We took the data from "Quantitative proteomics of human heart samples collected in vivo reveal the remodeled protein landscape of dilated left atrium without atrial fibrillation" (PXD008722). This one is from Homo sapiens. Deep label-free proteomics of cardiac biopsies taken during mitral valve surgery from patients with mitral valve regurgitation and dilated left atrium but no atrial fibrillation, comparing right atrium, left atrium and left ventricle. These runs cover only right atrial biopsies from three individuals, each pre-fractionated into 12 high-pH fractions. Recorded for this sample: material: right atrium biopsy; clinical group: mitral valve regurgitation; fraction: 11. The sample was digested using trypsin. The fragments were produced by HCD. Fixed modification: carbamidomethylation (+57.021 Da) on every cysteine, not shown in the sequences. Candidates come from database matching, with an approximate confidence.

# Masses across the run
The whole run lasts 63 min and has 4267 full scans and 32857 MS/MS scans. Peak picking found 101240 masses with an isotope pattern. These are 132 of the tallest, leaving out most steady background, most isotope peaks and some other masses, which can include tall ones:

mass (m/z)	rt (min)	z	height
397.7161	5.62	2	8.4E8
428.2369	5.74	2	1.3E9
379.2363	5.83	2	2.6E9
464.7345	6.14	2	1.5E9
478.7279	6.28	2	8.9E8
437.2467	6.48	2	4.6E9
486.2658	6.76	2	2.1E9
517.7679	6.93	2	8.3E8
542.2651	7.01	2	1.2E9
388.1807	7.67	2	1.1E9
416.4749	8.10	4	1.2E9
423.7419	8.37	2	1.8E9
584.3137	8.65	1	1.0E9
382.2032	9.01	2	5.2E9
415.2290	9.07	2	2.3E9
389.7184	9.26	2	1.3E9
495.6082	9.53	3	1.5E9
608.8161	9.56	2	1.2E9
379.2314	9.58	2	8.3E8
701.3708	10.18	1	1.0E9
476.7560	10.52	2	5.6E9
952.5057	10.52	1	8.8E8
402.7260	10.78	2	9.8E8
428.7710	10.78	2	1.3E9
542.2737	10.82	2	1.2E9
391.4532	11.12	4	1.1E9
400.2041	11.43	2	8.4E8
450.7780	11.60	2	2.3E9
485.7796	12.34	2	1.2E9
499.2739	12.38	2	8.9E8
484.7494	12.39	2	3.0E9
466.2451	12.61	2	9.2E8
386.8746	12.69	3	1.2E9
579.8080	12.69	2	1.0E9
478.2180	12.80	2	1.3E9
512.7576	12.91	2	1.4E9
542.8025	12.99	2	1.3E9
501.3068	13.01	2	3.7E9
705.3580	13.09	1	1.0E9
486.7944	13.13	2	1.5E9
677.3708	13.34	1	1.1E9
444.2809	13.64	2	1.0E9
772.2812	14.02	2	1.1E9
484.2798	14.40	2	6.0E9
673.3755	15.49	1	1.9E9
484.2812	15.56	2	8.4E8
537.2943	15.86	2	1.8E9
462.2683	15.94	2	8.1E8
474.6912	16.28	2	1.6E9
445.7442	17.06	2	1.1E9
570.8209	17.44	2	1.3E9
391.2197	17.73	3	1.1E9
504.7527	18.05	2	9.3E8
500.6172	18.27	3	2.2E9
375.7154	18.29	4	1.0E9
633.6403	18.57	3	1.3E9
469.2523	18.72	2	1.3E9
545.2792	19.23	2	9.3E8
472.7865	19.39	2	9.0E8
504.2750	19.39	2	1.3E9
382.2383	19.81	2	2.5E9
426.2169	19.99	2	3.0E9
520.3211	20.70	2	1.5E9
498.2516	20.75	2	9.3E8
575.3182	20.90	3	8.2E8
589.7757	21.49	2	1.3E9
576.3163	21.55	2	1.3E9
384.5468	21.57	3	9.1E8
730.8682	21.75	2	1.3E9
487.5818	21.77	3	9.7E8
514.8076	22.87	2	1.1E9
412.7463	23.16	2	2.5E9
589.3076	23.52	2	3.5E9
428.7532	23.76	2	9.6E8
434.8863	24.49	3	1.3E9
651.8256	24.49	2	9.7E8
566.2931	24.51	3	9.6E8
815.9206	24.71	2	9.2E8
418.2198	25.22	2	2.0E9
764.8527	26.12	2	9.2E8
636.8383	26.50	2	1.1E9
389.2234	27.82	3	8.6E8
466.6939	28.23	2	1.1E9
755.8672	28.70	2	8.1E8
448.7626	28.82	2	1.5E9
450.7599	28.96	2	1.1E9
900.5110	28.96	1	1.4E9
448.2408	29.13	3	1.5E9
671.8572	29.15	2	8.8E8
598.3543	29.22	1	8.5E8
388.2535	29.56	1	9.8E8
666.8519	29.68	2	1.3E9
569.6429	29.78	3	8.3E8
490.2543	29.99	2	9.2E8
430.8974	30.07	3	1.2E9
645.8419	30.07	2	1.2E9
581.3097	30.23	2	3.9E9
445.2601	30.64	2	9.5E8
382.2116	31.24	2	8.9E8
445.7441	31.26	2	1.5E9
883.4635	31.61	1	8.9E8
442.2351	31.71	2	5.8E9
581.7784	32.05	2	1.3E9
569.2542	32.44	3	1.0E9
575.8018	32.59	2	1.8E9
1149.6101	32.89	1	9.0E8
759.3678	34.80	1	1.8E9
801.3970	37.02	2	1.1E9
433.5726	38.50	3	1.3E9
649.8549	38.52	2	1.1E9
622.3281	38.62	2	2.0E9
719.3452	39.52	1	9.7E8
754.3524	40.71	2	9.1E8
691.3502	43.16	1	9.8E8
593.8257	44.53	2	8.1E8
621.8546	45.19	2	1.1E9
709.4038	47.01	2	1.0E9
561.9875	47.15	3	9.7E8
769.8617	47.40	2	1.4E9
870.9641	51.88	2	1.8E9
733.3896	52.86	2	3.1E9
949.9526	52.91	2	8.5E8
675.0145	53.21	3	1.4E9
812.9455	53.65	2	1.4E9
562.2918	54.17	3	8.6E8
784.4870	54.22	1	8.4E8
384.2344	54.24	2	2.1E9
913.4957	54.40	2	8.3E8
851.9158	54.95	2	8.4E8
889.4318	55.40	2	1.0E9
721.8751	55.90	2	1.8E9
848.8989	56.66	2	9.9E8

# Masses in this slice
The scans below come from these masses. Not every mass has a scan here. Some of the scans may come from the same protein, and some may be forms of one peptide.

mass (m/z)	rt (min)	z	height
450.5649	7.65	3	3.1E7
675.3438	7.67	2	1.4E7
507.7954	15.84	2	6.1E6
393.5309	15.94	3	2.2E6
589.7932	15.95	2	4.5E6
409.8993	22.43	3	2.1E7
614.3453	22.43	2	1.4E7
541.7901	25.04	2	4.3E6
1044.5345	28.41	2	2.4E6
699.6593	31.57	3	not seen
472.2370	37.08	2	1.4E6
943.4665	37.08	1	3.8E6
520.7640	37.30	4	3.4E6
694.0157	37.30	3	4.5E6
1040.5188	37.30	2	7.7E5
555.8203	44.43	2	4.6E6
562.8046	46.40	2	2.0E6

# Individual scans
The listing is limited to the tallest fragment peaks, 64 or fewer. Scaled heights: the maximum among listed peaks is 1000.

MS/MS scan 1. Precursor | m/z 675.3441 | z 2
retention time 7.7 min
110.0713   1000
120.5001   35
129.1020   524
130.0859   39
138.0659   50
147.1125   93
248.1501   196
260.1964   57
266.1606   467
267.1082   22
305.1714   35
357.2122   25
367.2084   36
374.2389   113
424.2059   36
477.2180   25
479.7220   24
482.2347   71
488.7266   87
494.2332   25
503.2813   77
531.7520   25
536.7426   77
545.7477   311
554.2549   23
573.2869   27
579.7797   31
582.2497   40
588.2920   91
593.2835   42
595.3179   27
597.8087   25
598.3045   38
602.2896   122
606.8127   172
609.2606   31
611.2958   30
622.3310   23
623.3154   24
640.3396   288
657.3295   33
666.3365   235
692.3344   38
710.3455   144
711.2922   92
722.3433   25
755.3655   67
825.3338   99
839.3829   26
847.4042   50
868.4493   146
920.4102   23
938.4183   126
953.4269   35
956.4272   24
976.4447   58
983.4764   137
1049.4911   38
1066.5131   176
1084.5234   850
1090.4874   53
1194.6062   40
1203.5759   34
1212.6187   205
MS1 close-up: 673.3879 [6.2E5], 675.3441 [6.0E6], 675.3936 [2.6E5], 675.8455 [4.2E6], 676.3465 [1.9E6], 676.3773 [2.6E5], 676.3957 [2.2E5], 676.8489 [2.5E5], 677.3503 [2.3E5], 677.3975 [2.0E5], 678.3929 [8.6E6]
Best match: HKTDLN[+0.9840]HENLK (confidence 0.99)
Source protein: Creatine kinase M-type (CKM, P06732)
Peak labels:
110.0713   1000 (Imm-H)
120.5001   35 (unknown)
129.1020   524 (y1-H2O)
130.0859   39 (y1-NH3)
138.0659   50 (unknown)
147.1125   93 (y1)
248.1501   196 (b2-H2O)
260.1964   57 (y2)
266.1606   467 (b2)
267.1082   22 (internal HE)
305.1714   35 (unknown)
357.2122   25 (y3-NH3)
367.2084   36 (b3)
374.2389   113 (y3)
424.2059   36 (b7++)
477.2180   25 (unknown)
479.7220   24 (b8-H2O++)
482.2347   71 (b4)
488.7266   87 (b8++)
494.2332   25 (internal HENL)
503.2813   77 (y4)
531.7520   25 (unknown)
536.7426   77 (b9-H2O++)
545.7477   311 (b9++)
554.2549   23 (unknown)
573.2869   27 (unknown)
579.7797   31 (unknown)
582.2497   40 (unknown)
588.2920   91 (unknown)
593.2835   42 (b10-H2O++)
595.3179   27 (b5)
597.8087   25 (y10-H2O++)
598.3045   38 (y10-NH3++)
602.2896   122 (b10++)
606.8127   172 (y10++)
609.2606   31 (unknown)
611.2958   30 (unknown)
622.3310   23 (y5-H2O)
623.3154   24 (y5-NH3)
640.3396   288 (y5)
657.3295   33 (unknown)
666.3365   235 (parent-H2O++)
692.3344   38 (b6-H2O)
710.3455   144 (b6)
711.2922   92 (unknown)
722.3433   25 (unknown)
755.3655   67 (y6)
825.3338   99 (unknown)
839.3829   26 (unknown)
847.4042   50 (b7)
868.4493   146 (y7)
920.4102   23 (unknown)
938.4183   126 (unknown)
953.4269   35 (unknown)
956.4272   24 (unknown)
976.4447   58 (b8)
983.4764   137 (y8)
1049.4911   38 (unknown)
1066.5131   176 (y9-H2O)
1084.5234   850 (y9)
1090.4874   53 (b9)
1194.6062   40 (y10-H2O)
1203.5759   34 (b10)
1212.6187   205 (y10)

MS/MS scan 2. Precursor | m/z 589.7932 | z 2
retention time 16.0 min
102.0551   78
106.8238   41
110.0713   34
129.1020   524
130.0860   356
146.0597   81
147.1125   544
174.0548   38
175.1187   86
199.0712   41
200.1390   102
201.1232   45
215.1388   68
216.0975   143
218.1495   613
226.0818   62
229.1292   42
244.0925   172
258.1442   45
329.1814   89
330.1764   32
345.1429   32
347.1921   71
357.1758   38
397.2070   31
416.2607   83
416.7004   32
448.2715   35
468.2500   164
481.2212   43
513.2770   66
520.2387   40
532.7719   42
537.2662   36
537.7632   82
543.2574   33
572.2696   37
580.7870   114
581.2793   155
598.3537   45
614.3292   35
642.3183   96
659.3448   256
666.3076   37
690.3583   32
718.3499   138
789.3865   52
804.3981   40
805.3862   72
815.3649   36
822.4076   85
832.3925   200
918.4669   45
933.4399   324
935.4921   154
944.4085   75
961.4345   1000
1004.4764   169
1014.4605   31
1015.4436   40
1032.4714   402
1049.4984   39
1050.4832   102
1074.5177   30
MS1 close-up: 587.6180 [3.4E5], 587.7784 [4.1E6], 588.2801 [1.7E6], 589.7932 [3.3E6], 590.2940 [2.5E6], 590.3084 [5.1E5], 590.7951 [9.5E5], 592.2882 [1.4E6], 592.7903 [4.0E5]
Best match: NEIREW[+3.9949]EAK (confidence 0.90)
Source protein: Sorting nexin-2 (SNX2, O60749)
Peak labels:
102.0551   78 (Imm-E)
106.8238   41 (unknown)
110.0713   34 (unknown)
129.1020   524 (y1-H2O)
130.0860   356 (y1-NH3)
146.0597   81 (unknown)
147.1125   544 (y1)
174.0548   38 (unknown)
175.1187   86 (unknown)
199.0712   41 (unknown)
200.1390   102 (y2-H2O)
201.1232   45 (y2-NH3)
215.1388   68 (unknown)
216.0975   143 (a2)
218.1495   613 (y2)
226.0818   62 (b2-H2O)
229.1292   42 (unknown)
244.0925   172 (b2)
258.1442   45 (unknown)
329.1814   89 (a3)
330.1764   32 (unknown)
345.1429   32 (unknown)
347.1921   71 (y3)
357.1758   38 (b3)
397.2070   31 (unknown)
416.2607   83 (unknown)
416.7004   32 (b6++)
448.2715   35 (unknown)
468.2500   164 (y7++)
481.2212   43 (b7++)
513.2770   66 (b4)
520.2387   40 (y4-NH3)
532.7719   42 (y8++)
537.2662   36 (y4)
537.7632   82 (unknown)
543.2574   33 (unknown)
572.2696   37 (unknown)
580.7870   114 (parent-H2O++)
581.2793   155 (parent-NH3++)
598.3537   45 (unknown)
614.3292   35 (unknown)
642.3183   96 (b5)
659.3448   256 (unknown)
666.3076   37 (y5)
690.3583   32 (unknown)
718.3499   138 (unknown)
789.3865   52 (unknown)
804.3981   40 (y6-H2O)
805.3862   72 (y6-NH3)
815.3649   36 (b6-NH3)
822.4076   85 (y6)
832.3925   200 (b6)
918.4669   45 (y7-NH3)
933.4399   324 (a7)
935.4921   154 (y7)
944.4085   75 (b7-NH3)
961.4345   1000 (b7)
1004.4764   169 (a8)
1014.4605   31 (b8-H2O)
1015.4436   40 (b8-NH3)
1032.4714   402 (b8)
1049.4984   39 (unknown)
1050.4832   102 (unknown)
1074.5177   30 (unknown)

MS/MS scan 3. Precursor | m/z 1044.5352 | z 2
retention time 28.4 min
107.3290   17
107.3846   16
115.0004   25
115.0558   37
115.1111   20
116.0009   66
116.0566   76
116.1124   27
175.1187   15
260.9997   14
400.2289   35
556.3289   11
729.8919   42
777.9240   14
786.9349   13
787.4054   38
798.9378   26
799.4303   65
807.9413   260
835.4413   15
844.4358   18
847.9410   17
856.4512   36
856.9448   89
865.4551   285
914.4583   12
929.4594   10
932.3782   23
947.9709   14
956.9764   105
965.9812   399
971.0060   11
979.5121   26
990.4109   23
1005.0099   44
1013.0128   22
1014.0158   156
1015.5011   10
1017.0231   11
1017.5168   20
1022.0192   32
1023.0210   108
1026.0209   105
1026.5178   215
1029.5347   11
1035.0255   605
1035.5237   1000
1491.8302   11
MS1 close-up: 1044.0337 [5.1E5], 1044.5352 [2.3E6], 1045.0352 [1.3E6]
Best match: EIDDSVLGQTGPYRRPQR picked at isotope +1 (confidence 0.75)
Source protein: Mitochondrial import inner membrane translocase subunit TIM44 (TIMM44, O43615), if the peptide is right
Peak labels:
107.3290   17 (unknown)
107.3846   16 (unknown)
115.0004   25 (unknown)
115.0558   37 (unknown)
115.1111   20 (unknown)
116.0009   66 (unknown)
116.0566   76 (unknown)
116.1124   27 (unknown)
175.1187   15 (y1)
260.9997   14 (unknown)
400.2289   35 (y3)
556.3289   11 (y4)
729.8919   42 (unknown)
777.9240   14 (unknown)
786.9349   13 (unknown)
787.4054   38 (unknown)
798.9378   26 (y14-H2O++)
799.4303   65 (y14-NH3++)
807.9413   260 (y14++)
835.4413   15 (unknown)
844.4358   18 (unknown)
847.9410   17 (unknown)
856.4512   36 (y15-H2O++)
856.9448   89 (y15-NH3++)
865.4551   285 (y15++)
914.4583   12 (y16-NH3++)
929.4594   10 (unknown)
932.3782   23 (unknown)
947.9709   14 (b17-H2O++)
956.9764   105 (b17++)
965.9812   399 (unknown)
971.0060   11 (y17-NH3++)
979.5121   26 (y17++)
990.4109   23 (unknown)
1005.0099   44 (unknown)
1013.0128   22 (unknown)
1014.0158   156 (unknown)
1015.5011   10 (unknown)
1017.0231   11 (unknown)
1017.5168   20 (unknown)
1022.0192   32 (unknown)
1023.0210   108 (unknown)
1026.0209   105 (unknown)
1026.5178   215 (unknown)
1029.5347   11 (unknown)
1035.0255   605 (parent-H2O++)
1035.5237   1000 (parent-NH3++)
1491.8302   11 (unknown)

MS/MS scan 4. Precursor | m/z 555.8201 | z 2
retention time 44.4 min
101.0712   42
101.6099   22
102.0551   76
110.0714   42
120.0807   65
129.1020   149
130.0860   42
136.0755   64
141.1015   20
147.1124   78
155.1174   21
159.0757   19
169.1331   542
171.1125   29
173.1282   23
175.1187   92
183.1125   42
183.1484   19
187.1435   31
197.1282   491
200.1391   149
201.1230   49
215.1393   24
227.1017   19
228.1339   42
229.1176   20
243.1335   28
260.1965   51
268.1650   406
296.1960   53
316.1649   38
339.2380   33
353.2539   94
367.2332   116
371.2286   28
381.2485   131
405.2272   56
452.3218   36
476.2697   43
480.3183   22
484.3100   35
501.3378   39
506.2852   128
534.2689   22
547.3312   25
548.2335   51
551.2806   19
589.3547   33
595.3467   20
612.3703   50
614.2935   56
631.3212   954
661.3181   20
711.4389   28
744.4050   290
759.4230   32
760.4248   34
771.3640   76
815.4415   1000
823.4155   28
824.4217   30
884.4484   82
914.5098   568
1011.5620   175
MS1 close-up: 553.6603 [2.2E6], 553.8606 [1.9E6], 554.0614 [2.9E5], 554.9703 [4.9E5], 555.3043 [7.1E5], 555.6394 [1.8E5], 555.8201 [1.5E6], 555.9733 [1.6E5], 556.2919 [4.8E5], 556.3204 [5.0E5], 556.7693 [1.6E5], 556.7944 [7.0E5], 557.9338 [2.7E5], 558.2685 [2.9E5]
Best match: VPVALPEMVR (confidence 0.99)
Source protein: Spermatogenesis-associated protein 20 (SPATA20, Q8TB22)
Peak labels:
101.0712   42 (unknown)
101.6099   22 (unknown)
102.0551   76 (Imm-E)
110.0714   42 (unknown)
120.0807   65 (unknown)
129.1020   149 (unknown)
130.0860   42 (unknown)
136.0755   64 (unknown)
141.1015   20 (unknown)
147.1124   78 (unknown)
155.1174   21 (unknown)
159.0757   19 (unknown)
169.1331   542 (a2)
171.1125   29 (internal VA)
173.1282   23 (unknown)
175.1187   92 (y1)
183.1125   42 (unknown)
183.1484   19 (unknown)
187.1435   31 (unknown)
197.1282   491 (b2)
200.1391   149 (unknown)
201.1230   49 (unknown)
215.1393   24 (unknown)
227.1017   19 (internal PE)
228.1339   42 (unknown)
229.1176   20 (unknown)
243.1335   28 (unknown)
260.1965   51 (unknown)
268.1650   406 (internal PVA)
296.1960   53 (b3)
316.1649   38 (y5++)
339.2380   33 (a4)
353.2539   94 (unknown)
367.2332   116 (b4)
371.2286   28 (unknown)
381.2485   131 (internal PVAL)
405.2272   56 (y3)
452.3218   36 (a5)
476.2697   43 (unknown)
480.3183   22 (b5)
484.3100   35 (unknown)
501.3378   39 (unknown)
506.2852   128 (y9++)
534.2689   22 (y4)
547.3312   25 (unknown)
548.2335   51 (unknown)
551.2806   19 (unknown)
589.3547   33 (unknown)
595.3467   20 (unknown)
612.3703   50 (unknown)
614.2935   56 (y5-NH3)
631.3212   954 (y5)
661.3181   20 (unknown)
711.4389   28 (unknown)
744.4050   290 (y6)
759.4230   32 (unknown)
760.4248   34 (unknown)
771.3640   76 (unknown)
815.4415   1000 (y7)
823.4155   28 (unknown)
824.4217   30 (unknown)
884.4484   82 (unknown)
914.5098   568 (y8)
1011.5620   175 (y9)

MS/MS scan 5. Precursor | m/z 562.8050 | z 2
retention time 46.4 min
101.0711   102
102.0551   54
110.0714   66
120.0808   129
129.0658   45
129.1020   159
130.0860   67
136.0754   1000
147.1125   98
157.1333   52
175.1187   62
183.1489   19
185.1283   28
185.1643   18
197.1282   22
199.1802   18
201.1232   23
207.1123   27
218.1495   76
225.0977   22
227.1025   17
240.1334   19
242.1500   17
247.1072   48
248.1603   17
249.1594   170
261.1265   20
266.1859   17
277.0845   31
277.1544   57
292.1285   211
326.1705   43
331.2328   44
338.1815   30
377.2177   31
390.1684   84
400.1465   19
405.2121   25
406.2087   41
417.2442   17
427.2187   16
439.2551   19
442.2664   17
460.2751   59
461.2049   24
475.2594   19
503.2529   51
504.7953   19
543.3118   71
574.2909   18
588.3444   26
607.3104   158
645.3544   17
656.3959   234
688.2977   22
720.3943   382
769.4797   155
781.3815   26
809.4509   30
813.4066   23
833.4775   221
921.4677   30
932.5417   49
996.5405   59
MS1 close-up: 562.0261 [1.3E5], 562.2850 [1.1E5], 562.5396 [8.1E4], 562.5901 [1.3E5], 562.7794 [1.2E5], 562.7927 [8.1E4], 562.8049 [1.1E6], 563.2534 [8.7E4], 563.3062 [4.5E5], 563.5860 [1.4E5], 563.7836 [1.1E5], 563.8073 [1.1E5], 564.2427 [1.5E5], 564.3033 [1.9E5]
Best match: GAYLLM[+15.9949]ELAK (confidence 0.99)
Source protein: Monoglyceride lipase (MGLL, Q99685)
Peak labels:
101.0711   102 (a2)
102.0551   54 (Imm-E)
110.0714   66 (unknown)
120.0808   129 (unknown)
129.0658   45 (b2)
129.1020   159 (y1-H2O)
130.0860   67 (y1-NH3)
136.0754   1000 (Imm-Y)
147.1125   98 (y1)
157.1333   52 (internal LA-CO)
175.1187   62 (unknown)
183.1489   19 (unknown)
185.1283   28 (internal LA)
185.1643   18 (unknown)
197.1282   22 (unknown)
199.1802   18 (unknown)
201.1232   23 (y2-NH3)
207.1123   27 (unknown)
218.1495   76 (y2)
225.0977   22 (unknown)
227.1025   17 (unknown)
240.1334   19 (unknown)
242.1500   17 (unknown)
247.1072   48 (unknown)
248.1603   17 (unknown)
249.1594   170 (internal YL-CO)
261.1265   20 (internal LM[+15.9949])
266.1859   17 (unknown)
277.0845   31 (internal M[+15.9949]E)
277.1544   57 (internal YL)
292.1285   211 (b3)
326.1705   43 (unknown)
331.2328   44 (y3)
338.1815   30 (unknown)
377.2177   31 (a4)
390.1684   84 (internal LM[+15.9949]E)
400.1465   19 (unknown)
405.2121   25 (b4)
406.2087   41 (unknown)
417.2442   17 (y7++)
427.2187   16 (unknown)
439.2551   19 (unknown)
442.2664   17 (y4-H2O)
460.2751   59 (y4)
461.2049   24 (internal M[+15.9949]ELA)
475.2594   19 (unknown)
503.2529   51 (internal LLM[+15.9949]E)
504.7953   19 (unknown)
543.3118   71 (y5-CH4SO)
574.2909   18 (unknown)
588.3444   26 (unknown)
607.3104   158 (y5)
645.3544   17 (unknown)
656.3959   234 (y6-CH4SO)
688.2977   22 (unknown)
720.3943   382 (y6)
769.4797   155 (y7-CH4SO)
781.3815   26 (unknown)
809.4509   30 (unknown)
813.4066   23 (unknown)
833.4775   221 (y7)
921.4677   30 (unknown)
932.5417   49 (y8-CH4SO)
996.5405   59 (y8)

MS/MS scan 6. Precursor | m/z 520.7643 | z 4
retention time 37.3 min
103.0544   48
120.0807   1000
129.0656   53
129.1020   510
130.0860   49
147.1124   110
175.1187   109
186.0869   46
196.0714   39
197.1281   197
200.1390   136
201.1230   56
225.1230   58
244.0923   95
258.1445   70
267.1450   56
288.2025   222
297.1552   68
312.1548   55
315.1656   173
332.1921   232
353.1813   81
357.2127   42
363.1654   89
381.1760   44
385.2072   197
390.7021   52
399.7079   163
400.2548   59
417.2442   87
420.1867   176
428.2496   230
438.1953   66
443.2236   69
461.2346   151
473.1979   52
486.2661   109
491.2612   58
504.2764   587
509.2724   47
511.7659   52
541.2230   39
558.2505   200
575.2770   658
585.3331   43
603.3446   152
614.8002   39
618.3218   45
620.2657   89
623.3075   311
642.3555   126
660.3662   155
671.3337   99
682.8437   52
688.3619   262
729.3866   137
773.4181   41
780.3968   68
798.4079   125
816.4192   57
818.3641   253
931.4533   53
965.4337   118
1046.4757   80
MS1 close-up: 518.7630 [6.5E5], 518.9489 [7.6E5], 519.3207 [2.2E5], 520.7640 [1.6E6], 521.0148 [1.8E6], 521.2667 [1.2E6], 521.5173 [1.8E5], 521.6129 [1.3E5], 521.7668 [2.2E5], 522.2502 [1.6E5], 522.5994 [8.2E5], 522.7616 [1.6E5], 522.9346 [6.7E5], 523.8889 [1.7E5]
Best match: AKDLPTFKDNDFLNEGQK (confidence 0.99)
Source protein: Phosphatidylinositol 5-phosphate 4-kinase type-2 beta (PIP4K2B, P78356)
Peak labels:
103.0544   48 (unknown)
120.0807   1000 (Imm-F)
129.0656   53 (unknown)
129.1020   510 (y1-H2O)
130.0860   49 (y1-NH3)
147.1124   110 (y1)
175.1187   109 (unknown)
186.0869   46 (internal GQ)
196.0714   39 (unknown)
197.1281   197 (unknown)
200.1390   136 (b2)
201.1230   56 (unknown)
225.1230   58 (unknown)
244.0923   95 (internal NE)
258.1445   70 (y2-NH3)
267.1450   56 (unknown)
288.2025   222 (unknown)
297.1552   68 (b3-H2O)
312.1548   55 (unknown)
315.1656   173 (b3)
332.1921   232 (y3)
353.1813   81 (unknown)
357.2127   42 (internal KDL)
363.1654   89 (unknown)
381.1760   44 (unknown)
385.2072   197 (unknown)
390.7021   52 (unknown)
399.7079   163 (unknown)
400.2548   59 (a4)
417.2442   87 (unknown)
420.1867   176 (unknown)
428.2496   230 (b4)
438.1953   66 (unknown)
443.2236   69 (y4-H2O)
461.2346   151 (y4)
473.1979   52 (internal KDND)
486.2661   109 (unknown)
491.2612   58 (unknown)
504.2764   587 (unknown)
509.2724   47 (unknown)
511.7659   52 (unknown)
541.2230   39 (unknown)
558.2505   200 (y5-NH3)
575.2770   658 (y5)
585.3331   43 (unknown)
603.3446   152 (unknown)
614.8002   39 (b11-NH3++)
618.3218   45 (unknown)
620.2657   89 (unknown)
623.3075   311 (b11++)
642.3555   126 (unknown)
660.3662   155 (unknown)
671.3337   99 (y6-NH3)
682.8437   52 (unknown)
688.3619   262 (y6)
729.3866   137 (unknown)
773.4181   41 (b7)
780.3968   68 (unknown)
798.4079   125 (unknown)
816.4192   57 (unknown)
818.3641   253 (unknown)
931.4533   53 (unknown)
965.4337   118 (unknown)
1046.4757   80 (unknown)

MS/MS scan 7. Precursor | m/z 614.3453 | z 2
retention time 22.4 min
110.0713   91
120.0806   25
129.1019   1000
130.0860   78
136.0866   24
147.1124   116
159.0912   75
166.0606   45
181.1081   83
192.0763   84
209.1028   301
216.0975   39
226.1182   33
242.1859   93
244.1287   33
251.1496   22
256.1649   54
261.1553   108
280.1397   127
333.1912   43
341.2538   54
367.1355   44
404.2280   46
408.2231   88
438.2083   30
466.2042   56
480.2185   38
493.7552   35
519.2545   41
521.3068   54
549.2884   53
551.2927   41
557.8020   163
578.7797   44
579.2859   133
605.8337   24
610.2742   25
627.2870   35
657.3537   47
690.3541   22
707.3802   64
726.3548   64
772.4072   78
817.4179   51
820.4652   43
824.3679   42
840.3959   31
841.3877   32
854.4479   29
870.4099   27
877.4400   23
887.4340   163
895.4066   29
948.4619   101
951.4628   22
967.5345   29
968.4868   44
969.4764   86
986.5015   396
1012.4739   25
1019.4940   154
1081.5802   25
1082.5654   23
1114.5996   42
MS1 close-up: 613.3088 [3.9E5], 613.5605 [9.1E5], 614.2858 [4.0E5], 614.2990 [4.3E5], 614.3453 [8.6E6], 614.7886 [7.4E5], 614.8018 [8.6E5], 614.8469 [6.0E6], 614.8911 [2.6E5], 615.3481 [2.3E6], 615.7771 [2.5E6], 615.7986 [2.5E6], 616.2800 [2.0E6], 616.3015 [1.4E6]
Best match: IKVDNHLFNK (confidence 0.99)
Source protein: Phosphatidylinositol 5-phosphate 4-kinase type-2 beta (PIP4K2B, P78356) (or a close relative)
Peak labels:
110.0713   91 (Imm-H)
120.0806   25 (Imm-F)
129.1019   1000 (y1-H2O)
130.0860   78 (y1-NH3)
136.0866   24 (unknown)
147.1124   116 (y1)
159.0912   75 (unknown)
166.0606   45 (unknown)
181.1081   83 (unknown)
192.0763   84 (unknown)
209.1028   301 (unknown)
216.0975   39 (unknown)
226.1182   33 (unknown)
242.1859   93 (b2)
244.1287   33 (y2-NH3)
251.1496   22 (unknown)
256.1649   54 (unknown)
261.1553   108 (y2)
280.1397   127 (unknown)
333.1912   43 (unknown)
341.2538   54 (b3)
367.1355   44 (internal DNH)
404.2280   46 (unknown)
408.2231   88 (y3)
438.2083   30 (unknown)
466.2042   56 (internal VDNH)
480.2185   38 (internal DNHL)
493.7552   35 (y8++)
519.2545   41 (unknown)
521.3068   54 (y4)
549.2884   53 (y9-NH3++)
551.2927   41 (unknown)
557.8020   163 (y9++)
578.7797   44 (unknown)
579.2859   133 (unknown)
605.8337   24 (parent-NH3++)
610.2742   25 (unknown)
627.2870   35 (unknown)
657.3537   47 (unknown)
690.3541   22 (b6-NH3)
707.3802   64 (b6)
726.3548   64 (unknown)
772.4072   78 (y6)
817.4179   51 (unknown)
820.4652   43 (b7)
824.3679   42 (unknown)
840.3959   31 (unknown)
841.3877   32 (unknown)
854.4479   29 (unknown)
870.4099   27 (y7-NH3)
877.4400   23 (unknown)
887.4340   163 (y7)
895.4066   29 (unknown)
948.4619   101 (unknown)
951.4628   22 (unknown)
967.5345   29 (b8)
968.4868   44 (y8-H2O)
969.4764   86 (y8-NH3)
986.5015   396 (y8)
1012.4739   25 (unknown)
1019.4940   154 (unknown)
1081.5802   25 (b9)
1082.5654   23 (unknown)
1114.5996   42 (y9)
Looks chimeric with: AHAMAQVDAWK [z=2] - b2 209.1028, b3 280.1397, y2 333.1912, y3 404.2280, y4 519.2545, b6 610.2742, y7 817.4179, b8 824.3679, b9 895.4066, y8 948.4619, y9 1019.4940

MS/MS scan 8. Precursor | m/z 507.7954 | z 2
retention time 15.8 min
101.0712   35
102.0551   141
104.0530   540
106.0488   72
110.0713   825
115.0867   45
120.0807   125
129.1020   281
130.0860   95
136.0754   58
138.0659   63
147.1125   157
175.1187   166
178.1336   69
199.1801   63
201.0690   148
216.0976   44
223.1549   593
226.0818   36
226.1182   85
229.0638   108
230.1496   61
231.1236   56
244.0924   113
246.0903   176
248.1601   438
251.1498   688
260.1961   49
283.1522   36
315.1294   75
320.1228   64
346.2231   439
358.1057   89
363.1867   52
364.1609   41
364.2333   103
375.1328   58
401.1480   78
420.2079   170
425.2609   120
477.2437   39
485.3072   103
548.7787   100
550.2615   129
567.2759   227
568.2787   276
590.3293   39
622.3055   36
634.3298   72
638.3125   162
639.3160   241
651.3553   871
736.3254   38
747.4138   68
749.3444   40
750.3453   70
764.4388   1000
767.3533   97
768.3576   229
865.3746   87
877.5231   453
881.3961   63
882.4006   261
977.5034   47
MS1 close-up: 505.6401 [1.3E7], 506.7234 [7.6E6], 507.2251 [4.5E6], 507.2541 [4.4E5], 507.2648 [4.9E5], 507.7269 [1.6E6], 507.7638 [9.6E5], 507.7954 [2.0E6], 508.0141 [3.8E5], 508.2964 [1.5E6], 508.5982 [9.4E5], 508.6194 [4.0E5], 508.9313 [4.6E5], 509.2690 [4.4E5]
Best match: HLLPEHIR (confidence 0.99)
Source protein: Mitochondrial intermediate peptidase (MIPEP, Q99797)
Peak labels:
101.0712   35 (unknown)
102.0551   141 (Imm-E)
104.0530   540 (unknown)
106.0488   72 (unknown)
110.0713   825 (Imm-H)
115.0867   45 (unknown)
120.0807   125 (unknown)
129.1020   281 (unknown)
130.0860   95 (unknown)
136.0754   58 (unknown)
138.0659   63 (unknown)
147.1125   157 (unknown)
175.1187   166 (y1)
178.1336   69 (unknown)
199.1801   63 (unknown)
201.0690   148 (unknown)
216.0976   44 (unknown)
223.1549   593 (a2)
226.0818   36 (unknown)
226.1182   85 (unknown)
229.0638   108 (unknown)
230.1496   61 (unknown)
231.1236   56 (unknown)
244.0924   113 (unknown)
246.0903   176 (unknown)
248.1601   438 (unknown)
251.1498   688 (b2)
260.1961   49 (unknown)
283.1522   36 (unknown)
315.1294   75 (unknown)
320.1228   64 (unknown)
346.2231   439 (b3-H2O)
358.1057   89 (unknown)
363.1867   52 (unknown)
364.1609   41 (internal PEH)
364.2333   103 (b3)
375.1328   58 (unknown)
401.1480   78 (unknown)
420.2079   170 (unknown)
425.2609   120 (y3)
477.2437   39 (internal LPEH)
485.3072   103 (unknown)
548.7787   100 (unknown)
550.2615   129 (unknown)
567.2759   227 (unknown)
568.2787   276 (unknown)
590.3293   39 (b5)
622.3055   36 (unknown)
634.3298   72 (y5-NH3)
638.3125   162 (unknown)
639.3160   241 (unknown)
651.3553   871 (y5)
736.3254   38 (unknown)
747.4138   68 (y6-NH3)
749.3444   40 (unknown)
750.3453   70 (unknown)
764.4388   1000 (y6)
767.3533   97 (unknown)
768.3576   229 (unknown)
865.3746   87 (unknown)
877.5231   453 (y7)
881.3961   63 (unknown)
882.4006   261 (unknown)
977.5034   47 (unknown)

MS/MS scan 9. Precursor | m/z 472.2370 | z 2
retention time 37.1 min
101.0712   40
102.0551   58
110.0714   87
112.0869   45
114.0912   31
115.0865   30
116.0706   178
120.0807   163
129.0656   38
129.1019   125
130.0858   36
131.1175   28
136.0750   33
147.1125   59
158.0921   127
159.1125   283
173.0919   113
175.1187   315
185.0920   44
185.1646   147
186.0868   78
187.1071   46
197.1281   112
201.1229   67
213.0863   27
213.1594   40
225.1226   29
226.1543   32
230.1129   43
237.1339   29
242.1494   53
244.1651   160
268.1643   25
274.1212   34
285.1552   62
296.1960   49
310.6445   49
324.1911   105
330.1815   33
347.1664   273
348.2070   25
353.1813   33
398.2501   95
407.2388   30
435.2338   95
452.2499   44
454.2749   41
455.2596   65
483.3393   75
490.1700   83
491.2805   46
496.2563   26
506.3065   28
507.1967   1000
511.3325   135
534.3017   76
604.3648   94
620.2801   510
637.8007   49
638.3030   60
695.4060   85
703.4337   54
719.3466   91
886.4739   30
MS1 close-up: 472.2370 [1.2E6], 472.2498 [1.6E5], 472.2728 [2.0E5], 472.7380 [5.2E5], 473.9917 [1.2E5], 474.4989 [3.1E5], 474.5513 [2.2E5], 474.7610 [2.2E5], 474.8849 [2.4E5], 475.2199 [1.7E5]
Best match: [-17.0265]-QIVICGDR (confidence 0.99)
Source protein: Spermatogenesis-associated protein 20 (SPATA20, Q8TB22)
Peak labels:
101.0712   40 (Imm-Q)
102.0551   58 (unknown)
110.0714   87 (unknown)
112.0869   45 (Imm-R-NH3)
114.0912   31 (unknown)
115.0865   30 (unknown)
116.0706   178 (unknown)
120.0807   163 (unknown)
129.0656   38 (unknown)
129.1019   125 (unknown)
130.0858   36 (unknown)
131.1175   28 (unknown)
136.0750   33 (unknown)
147.1125   59 (unknown)
158.0921   127 (y1-NH3)
159.1125   283 (unknown)
173.0919   113 (unknown)
175.1187   315 (y1)
185.0920   44 (unknown)
185.1646   147 (internal IV-CO)
186.0868   78 (unknown)
187.1071   46 (unknown)
197.1281   112 (a2)
201.1229   67 (unknown)
213.0863   27 (unknown)
213.1594   40 (internal IV)
225.1226   29 (b2)
226.1543   32 (unknown)
230.1129   43 (unknown)
237.1339   29 (unknown)
242.1494   53 (unknown)
244.1651   160 (unknown)
268.1643   25 (unknown)
274.1212   34 (internal IC)
285.1552   62 (unknown)
296.1960   49 (a3)
310.6445   49 (y5++)
324.1911   105 (b3)
330.1815   33 (unknown)
347.1664   273 (y3)
348.2070   25 (unknown)
353.1813   33 (unknown)
398.2501   95 (unknown)
407.2388   30 (unknown)
435.2338   95 (unknown)
452.2499   44 (unknown)
454.2749   41 (unknown)
455.2596   65 (unknown)
483.3393   75 (unknown)
490.1700   83 (y4-NH3)
491.2805   46 (unknown)
496.2563   26 (unknown)
506.3065   28 (unknown)
507.1967   1000 (y4)
511.3325   135 (unknown)
534.3017   76 (unknown)
604.3648   94 (unknown)
620.2801   510 (y5)
637.8007   49 (unknown)
638.3030   60 (unknown)
695.4060   85 (unknown)
703.4337   54 (unknown)
719.3466   91 (y6)
886.4739   30 (unknown)

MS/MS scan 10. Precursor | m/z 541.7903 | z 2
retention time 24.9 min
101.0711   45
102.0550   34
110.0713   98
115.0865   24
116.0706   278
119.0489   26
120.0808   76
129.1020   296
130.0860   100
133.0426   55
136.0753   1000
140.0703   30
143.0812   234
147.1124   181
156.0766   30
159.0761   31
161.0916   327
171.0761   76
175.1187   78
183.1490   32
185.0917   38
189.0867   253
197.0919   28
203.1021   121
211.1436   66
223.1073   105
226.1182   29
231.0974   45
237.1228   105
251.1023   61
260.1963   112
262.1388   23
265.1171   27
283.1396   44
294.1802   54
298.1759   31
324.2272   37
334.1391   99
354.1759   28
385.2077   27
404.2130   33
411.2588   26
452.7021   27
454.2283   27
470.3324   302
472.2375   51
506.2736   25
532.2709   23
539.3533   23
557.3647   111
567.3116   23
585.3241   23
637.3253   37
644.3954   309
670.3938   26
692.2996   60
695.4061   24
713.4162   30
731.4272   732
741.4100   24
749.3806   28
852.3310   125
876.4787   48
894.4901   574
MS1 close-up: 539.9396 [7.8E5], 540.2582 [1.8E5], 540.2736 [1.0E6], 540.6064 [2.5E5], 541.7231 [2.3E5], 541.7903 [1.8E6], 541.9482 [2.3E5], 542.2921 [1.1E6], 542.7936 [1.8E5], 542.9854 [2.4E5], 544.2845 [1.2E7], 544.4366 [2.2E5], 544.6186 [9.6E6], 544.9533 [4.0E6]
Best match: STYSSSPLLK (confidence 0.99)
Source protein: Cardiac-enriched FHL2-interacting protein (CEFIP, Q711Q0)
Peak labels:
101.0711   45 (unknown)
102.0550   34 (unknown)
110.0713   98 (unknown)
115.0865   24 (unknown)
116.0706   278 (unknown)
119.0489   26 (unknown)
120.0808   76 (unknown)
129.1020   296 (y1-H2O)
130.0860   100 (y1-NH3)
133.0426   55 (unknown)
136.0753   1000 (Imm-Y)
140.0703   30 (unknown)
143.0812   234 (unknown)
147.1124   181 (y1)
156.0766   30 (unknown)
159.0761   31 (unknown)
161.0916   327 (a2)
171.0761   76 (b2-H2O)
175.1187   78 (unknown)
183.1490   32 (internal PL-CO)
185.0917   38 (internal SP)
189.0867   253 (b2)
197.0919   28 (unknown)
203.1021   121 (unknown)
211.1436   66 (internal PL)
223.1073   105 (internal YS-CO)
226.1182   29 (unknown)
231.0974   45 (unknown)
237.1228   105 (internal TY-CO)
251.1023   61 (internal YS)
260.1963   112 (y2)
262.1388   23 (unknown)
265.1171   27 (internal TY)
283.1396   44 (unknown)
294.1802   54 (unknown)
298.1759   31 (internal SPL)
324.2272   37 (internal PLL)
334.1391   99 (b3-H2O)
354.1759   28 (unknown)
385.2077   27 (internal SSPL)
404.2130   33 (unknown)
411.2588   26 (internal SPLL)
452.7021   27 (unknown)
454.2283   27 (unknown)
470.3324   302 (y4)
472.2375   51 (unknown)
506.2736   25 (unknown)
532.2709   23 (unknown)
539.3533   23 (y5-H2O)
557.3647   111 (y5)
567.3116   23 (unknown)
585.3241   23 (unknown)
637.3253   37 (unknown)
644.3954   309 (y6)
670.3938   26 (unknown)
692.2996   60 (unknown)
695.4061   24 (unknown)
713.4162   30 (y7-H2O)
731.4272   732 (y7)
741.4100   24 (unknown)
749.3806   28 (unknown)
852.3310   125 (unknown)
876.4787   48 (y8-H2O)
894.4901   574 (y8)

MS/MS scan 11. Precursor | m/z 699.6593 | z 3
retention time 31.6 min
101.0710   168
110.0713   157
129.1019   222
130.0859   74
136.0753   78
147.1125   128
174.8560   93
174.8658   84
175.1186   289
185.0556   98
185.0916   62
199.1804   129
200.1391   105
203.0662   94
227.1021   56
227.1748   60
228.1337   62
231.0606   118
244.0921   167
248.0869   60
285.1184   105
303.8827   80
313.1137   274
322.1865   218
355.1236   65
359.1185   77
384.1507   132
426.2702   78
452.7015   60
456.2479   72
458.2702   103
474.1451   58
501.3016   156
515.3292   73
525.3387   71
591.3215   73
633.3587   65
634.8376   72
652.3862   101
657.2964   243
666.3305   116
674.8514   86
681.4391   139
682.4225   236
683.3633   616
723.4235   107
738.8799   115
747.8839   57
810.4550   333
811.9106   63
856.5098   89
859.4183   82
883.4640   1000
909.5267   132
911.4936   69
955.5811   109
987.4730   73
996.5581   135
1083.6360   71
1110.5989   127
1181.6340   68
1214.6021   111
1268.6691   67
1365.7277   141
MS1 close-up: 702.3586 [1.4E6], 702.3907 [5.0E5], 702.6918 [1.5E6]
Best match: DDQDGAEPSANSVSAHNLLR picked at isotope +1 (confidence 0.99)
Source protein: Spermatogenesis-associated protein 20 (SPATA20, Q8TB22)
Peak labels:
101.0710   168 (Imm-Q)
110.0713   157 (Imm-H)
129.1019   222 (unknown)
130.0859   74 (unknown)
136.0753   78 (unknown)
147.1125   128 (unknown)
174.8560   93 (unknown)
174.8658   84 (unknown)
175.1186   289 (y1)
185.0556   98 (unknown)
185.0916   62 (unknown)
199.1804   129 (unknown)
200.1391   105 (unknown)
203.0662   94 (a2)
227.1021   56 (unknown)
227.1748   60 (unknown)
228.1337   62 (unknown)
231.0606   118 (b2)
244.0921   167 (internal DGA)
248.0869   60 (unknown)
285.1184   105 (unknown)
303.8827   80 (unknown)
313.1137   274 (unknown)
322.1865   218 (unknown)
355.1236   65 (unknown)
359.1185   77 (b3)
384.1507   132 (unknown)
426.2702   78 (unknown)
452.7015   60 (unknown)
456.2479   72 (unknown)
458.2702   103 (unknown)
474.1451   58 (b4)
501.3016   156 (unknown)
515.3292   73 (y4)
525.3387   71 (unknown)
591.3215   73 (y11++)
633.3587   65 (unknown)
634.8376   72 (y12++)
652.3862   101 (y5)
657.2964   243 (unknown)
666.3305   116 (unknown)
674.8514   86 (y13-NH3++)
681.4391   139 (unknown)
682.4225   236 (unknown)
683.3633   616 (y13++)
723.4235   107 (y6)
738.8799   115 (y14-H2O++)
747.8839   57 (y14++)
810.4550   333 (y7)
811.9106   63 (y16++)
856.5098   89 (unknown)
859.4183   82 (unknown)
883.4640   1000 (unknown)
909.5267   132 (y8)
911.4936   69 (unknown)
955.5811   109 (unknown)
987.4730   73 (unknown)
996.5581   135 (y9)
1083.6360   71 (unknown)
1110.5989   127 (y10)
1181.6340   68 (y11)
1214.6021   111 (unknown)
1268.6691   67 (y12)
1365.7277   141 (y13)

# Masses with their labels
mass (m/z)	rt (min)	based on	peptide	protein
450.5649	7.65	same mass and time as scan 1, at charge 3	HKTDLN[+0.9840]HENLK	CKM
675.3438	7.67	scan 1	HKTDLN[+0.9840]HENLK	CKM
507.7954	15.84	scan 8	HLLPEHIR	MIPEP
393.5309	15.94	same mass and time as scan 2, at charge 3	NEIREW[+3.9949]EAK	SNX2
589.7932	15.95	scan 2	NEIREW[+3.9949]EAK	SNX2
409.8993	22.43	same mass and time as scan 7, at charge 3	IKVDNHLFNK	PIP4K2B (or a close relative)
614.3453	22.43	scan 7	IKVDNHLFNK	PIP4K2B (or a close relative)
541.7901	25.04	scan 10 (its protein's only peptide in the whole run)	STYSSSPLLK	CEFIP (rests on one peptide)
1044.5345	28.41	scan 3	EIDDSVLGQTGPYRRPQR picked at isotope +1 (uncertain)	TIMM44, if the peptide is right
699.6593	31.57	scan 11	DDQDGAEPSANSVSAHNLLR picked at isotope +1	SPATA20
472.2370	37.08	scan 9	[-17.0265]-QIVICGDR	SPATA20
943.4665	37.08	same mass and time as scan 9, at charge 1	[-17.0265]-QIVICGDR	SPATA20
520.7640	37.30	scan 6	AKDLPTFKDNDFLNEGQK	PIP4K2B
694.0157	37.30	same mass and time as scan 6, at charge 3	AKDLPTFKDNDFLNEGQK	PIP4K2B
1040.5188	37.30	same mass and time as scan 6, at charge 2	AKDLPTFKDNDFLNEGQK	PIP4K2B
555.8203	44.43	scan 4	VPVALPEMVR	SPATA20
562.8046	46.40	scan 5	GAYLLM[+15.9949]ELAK	MGLL

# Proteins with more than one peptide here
- Scans 4, 9 and 11: 3 peptides of Spermatogenesis-associated protein 20 (SPATA20, Q8TB22). These scans cover residues 636-655, 683-692 and 703-710 of its 786 residues.
- Scans 6 and 7: 2 peptides of Phosphatidylinositol 5-phosphate 4-kinase type-2 beta (PIP4K2B, P78356). These scans cover residues 77-86 and 232-249 of its 416 residues. 1 of the peptides could also come from a close relative.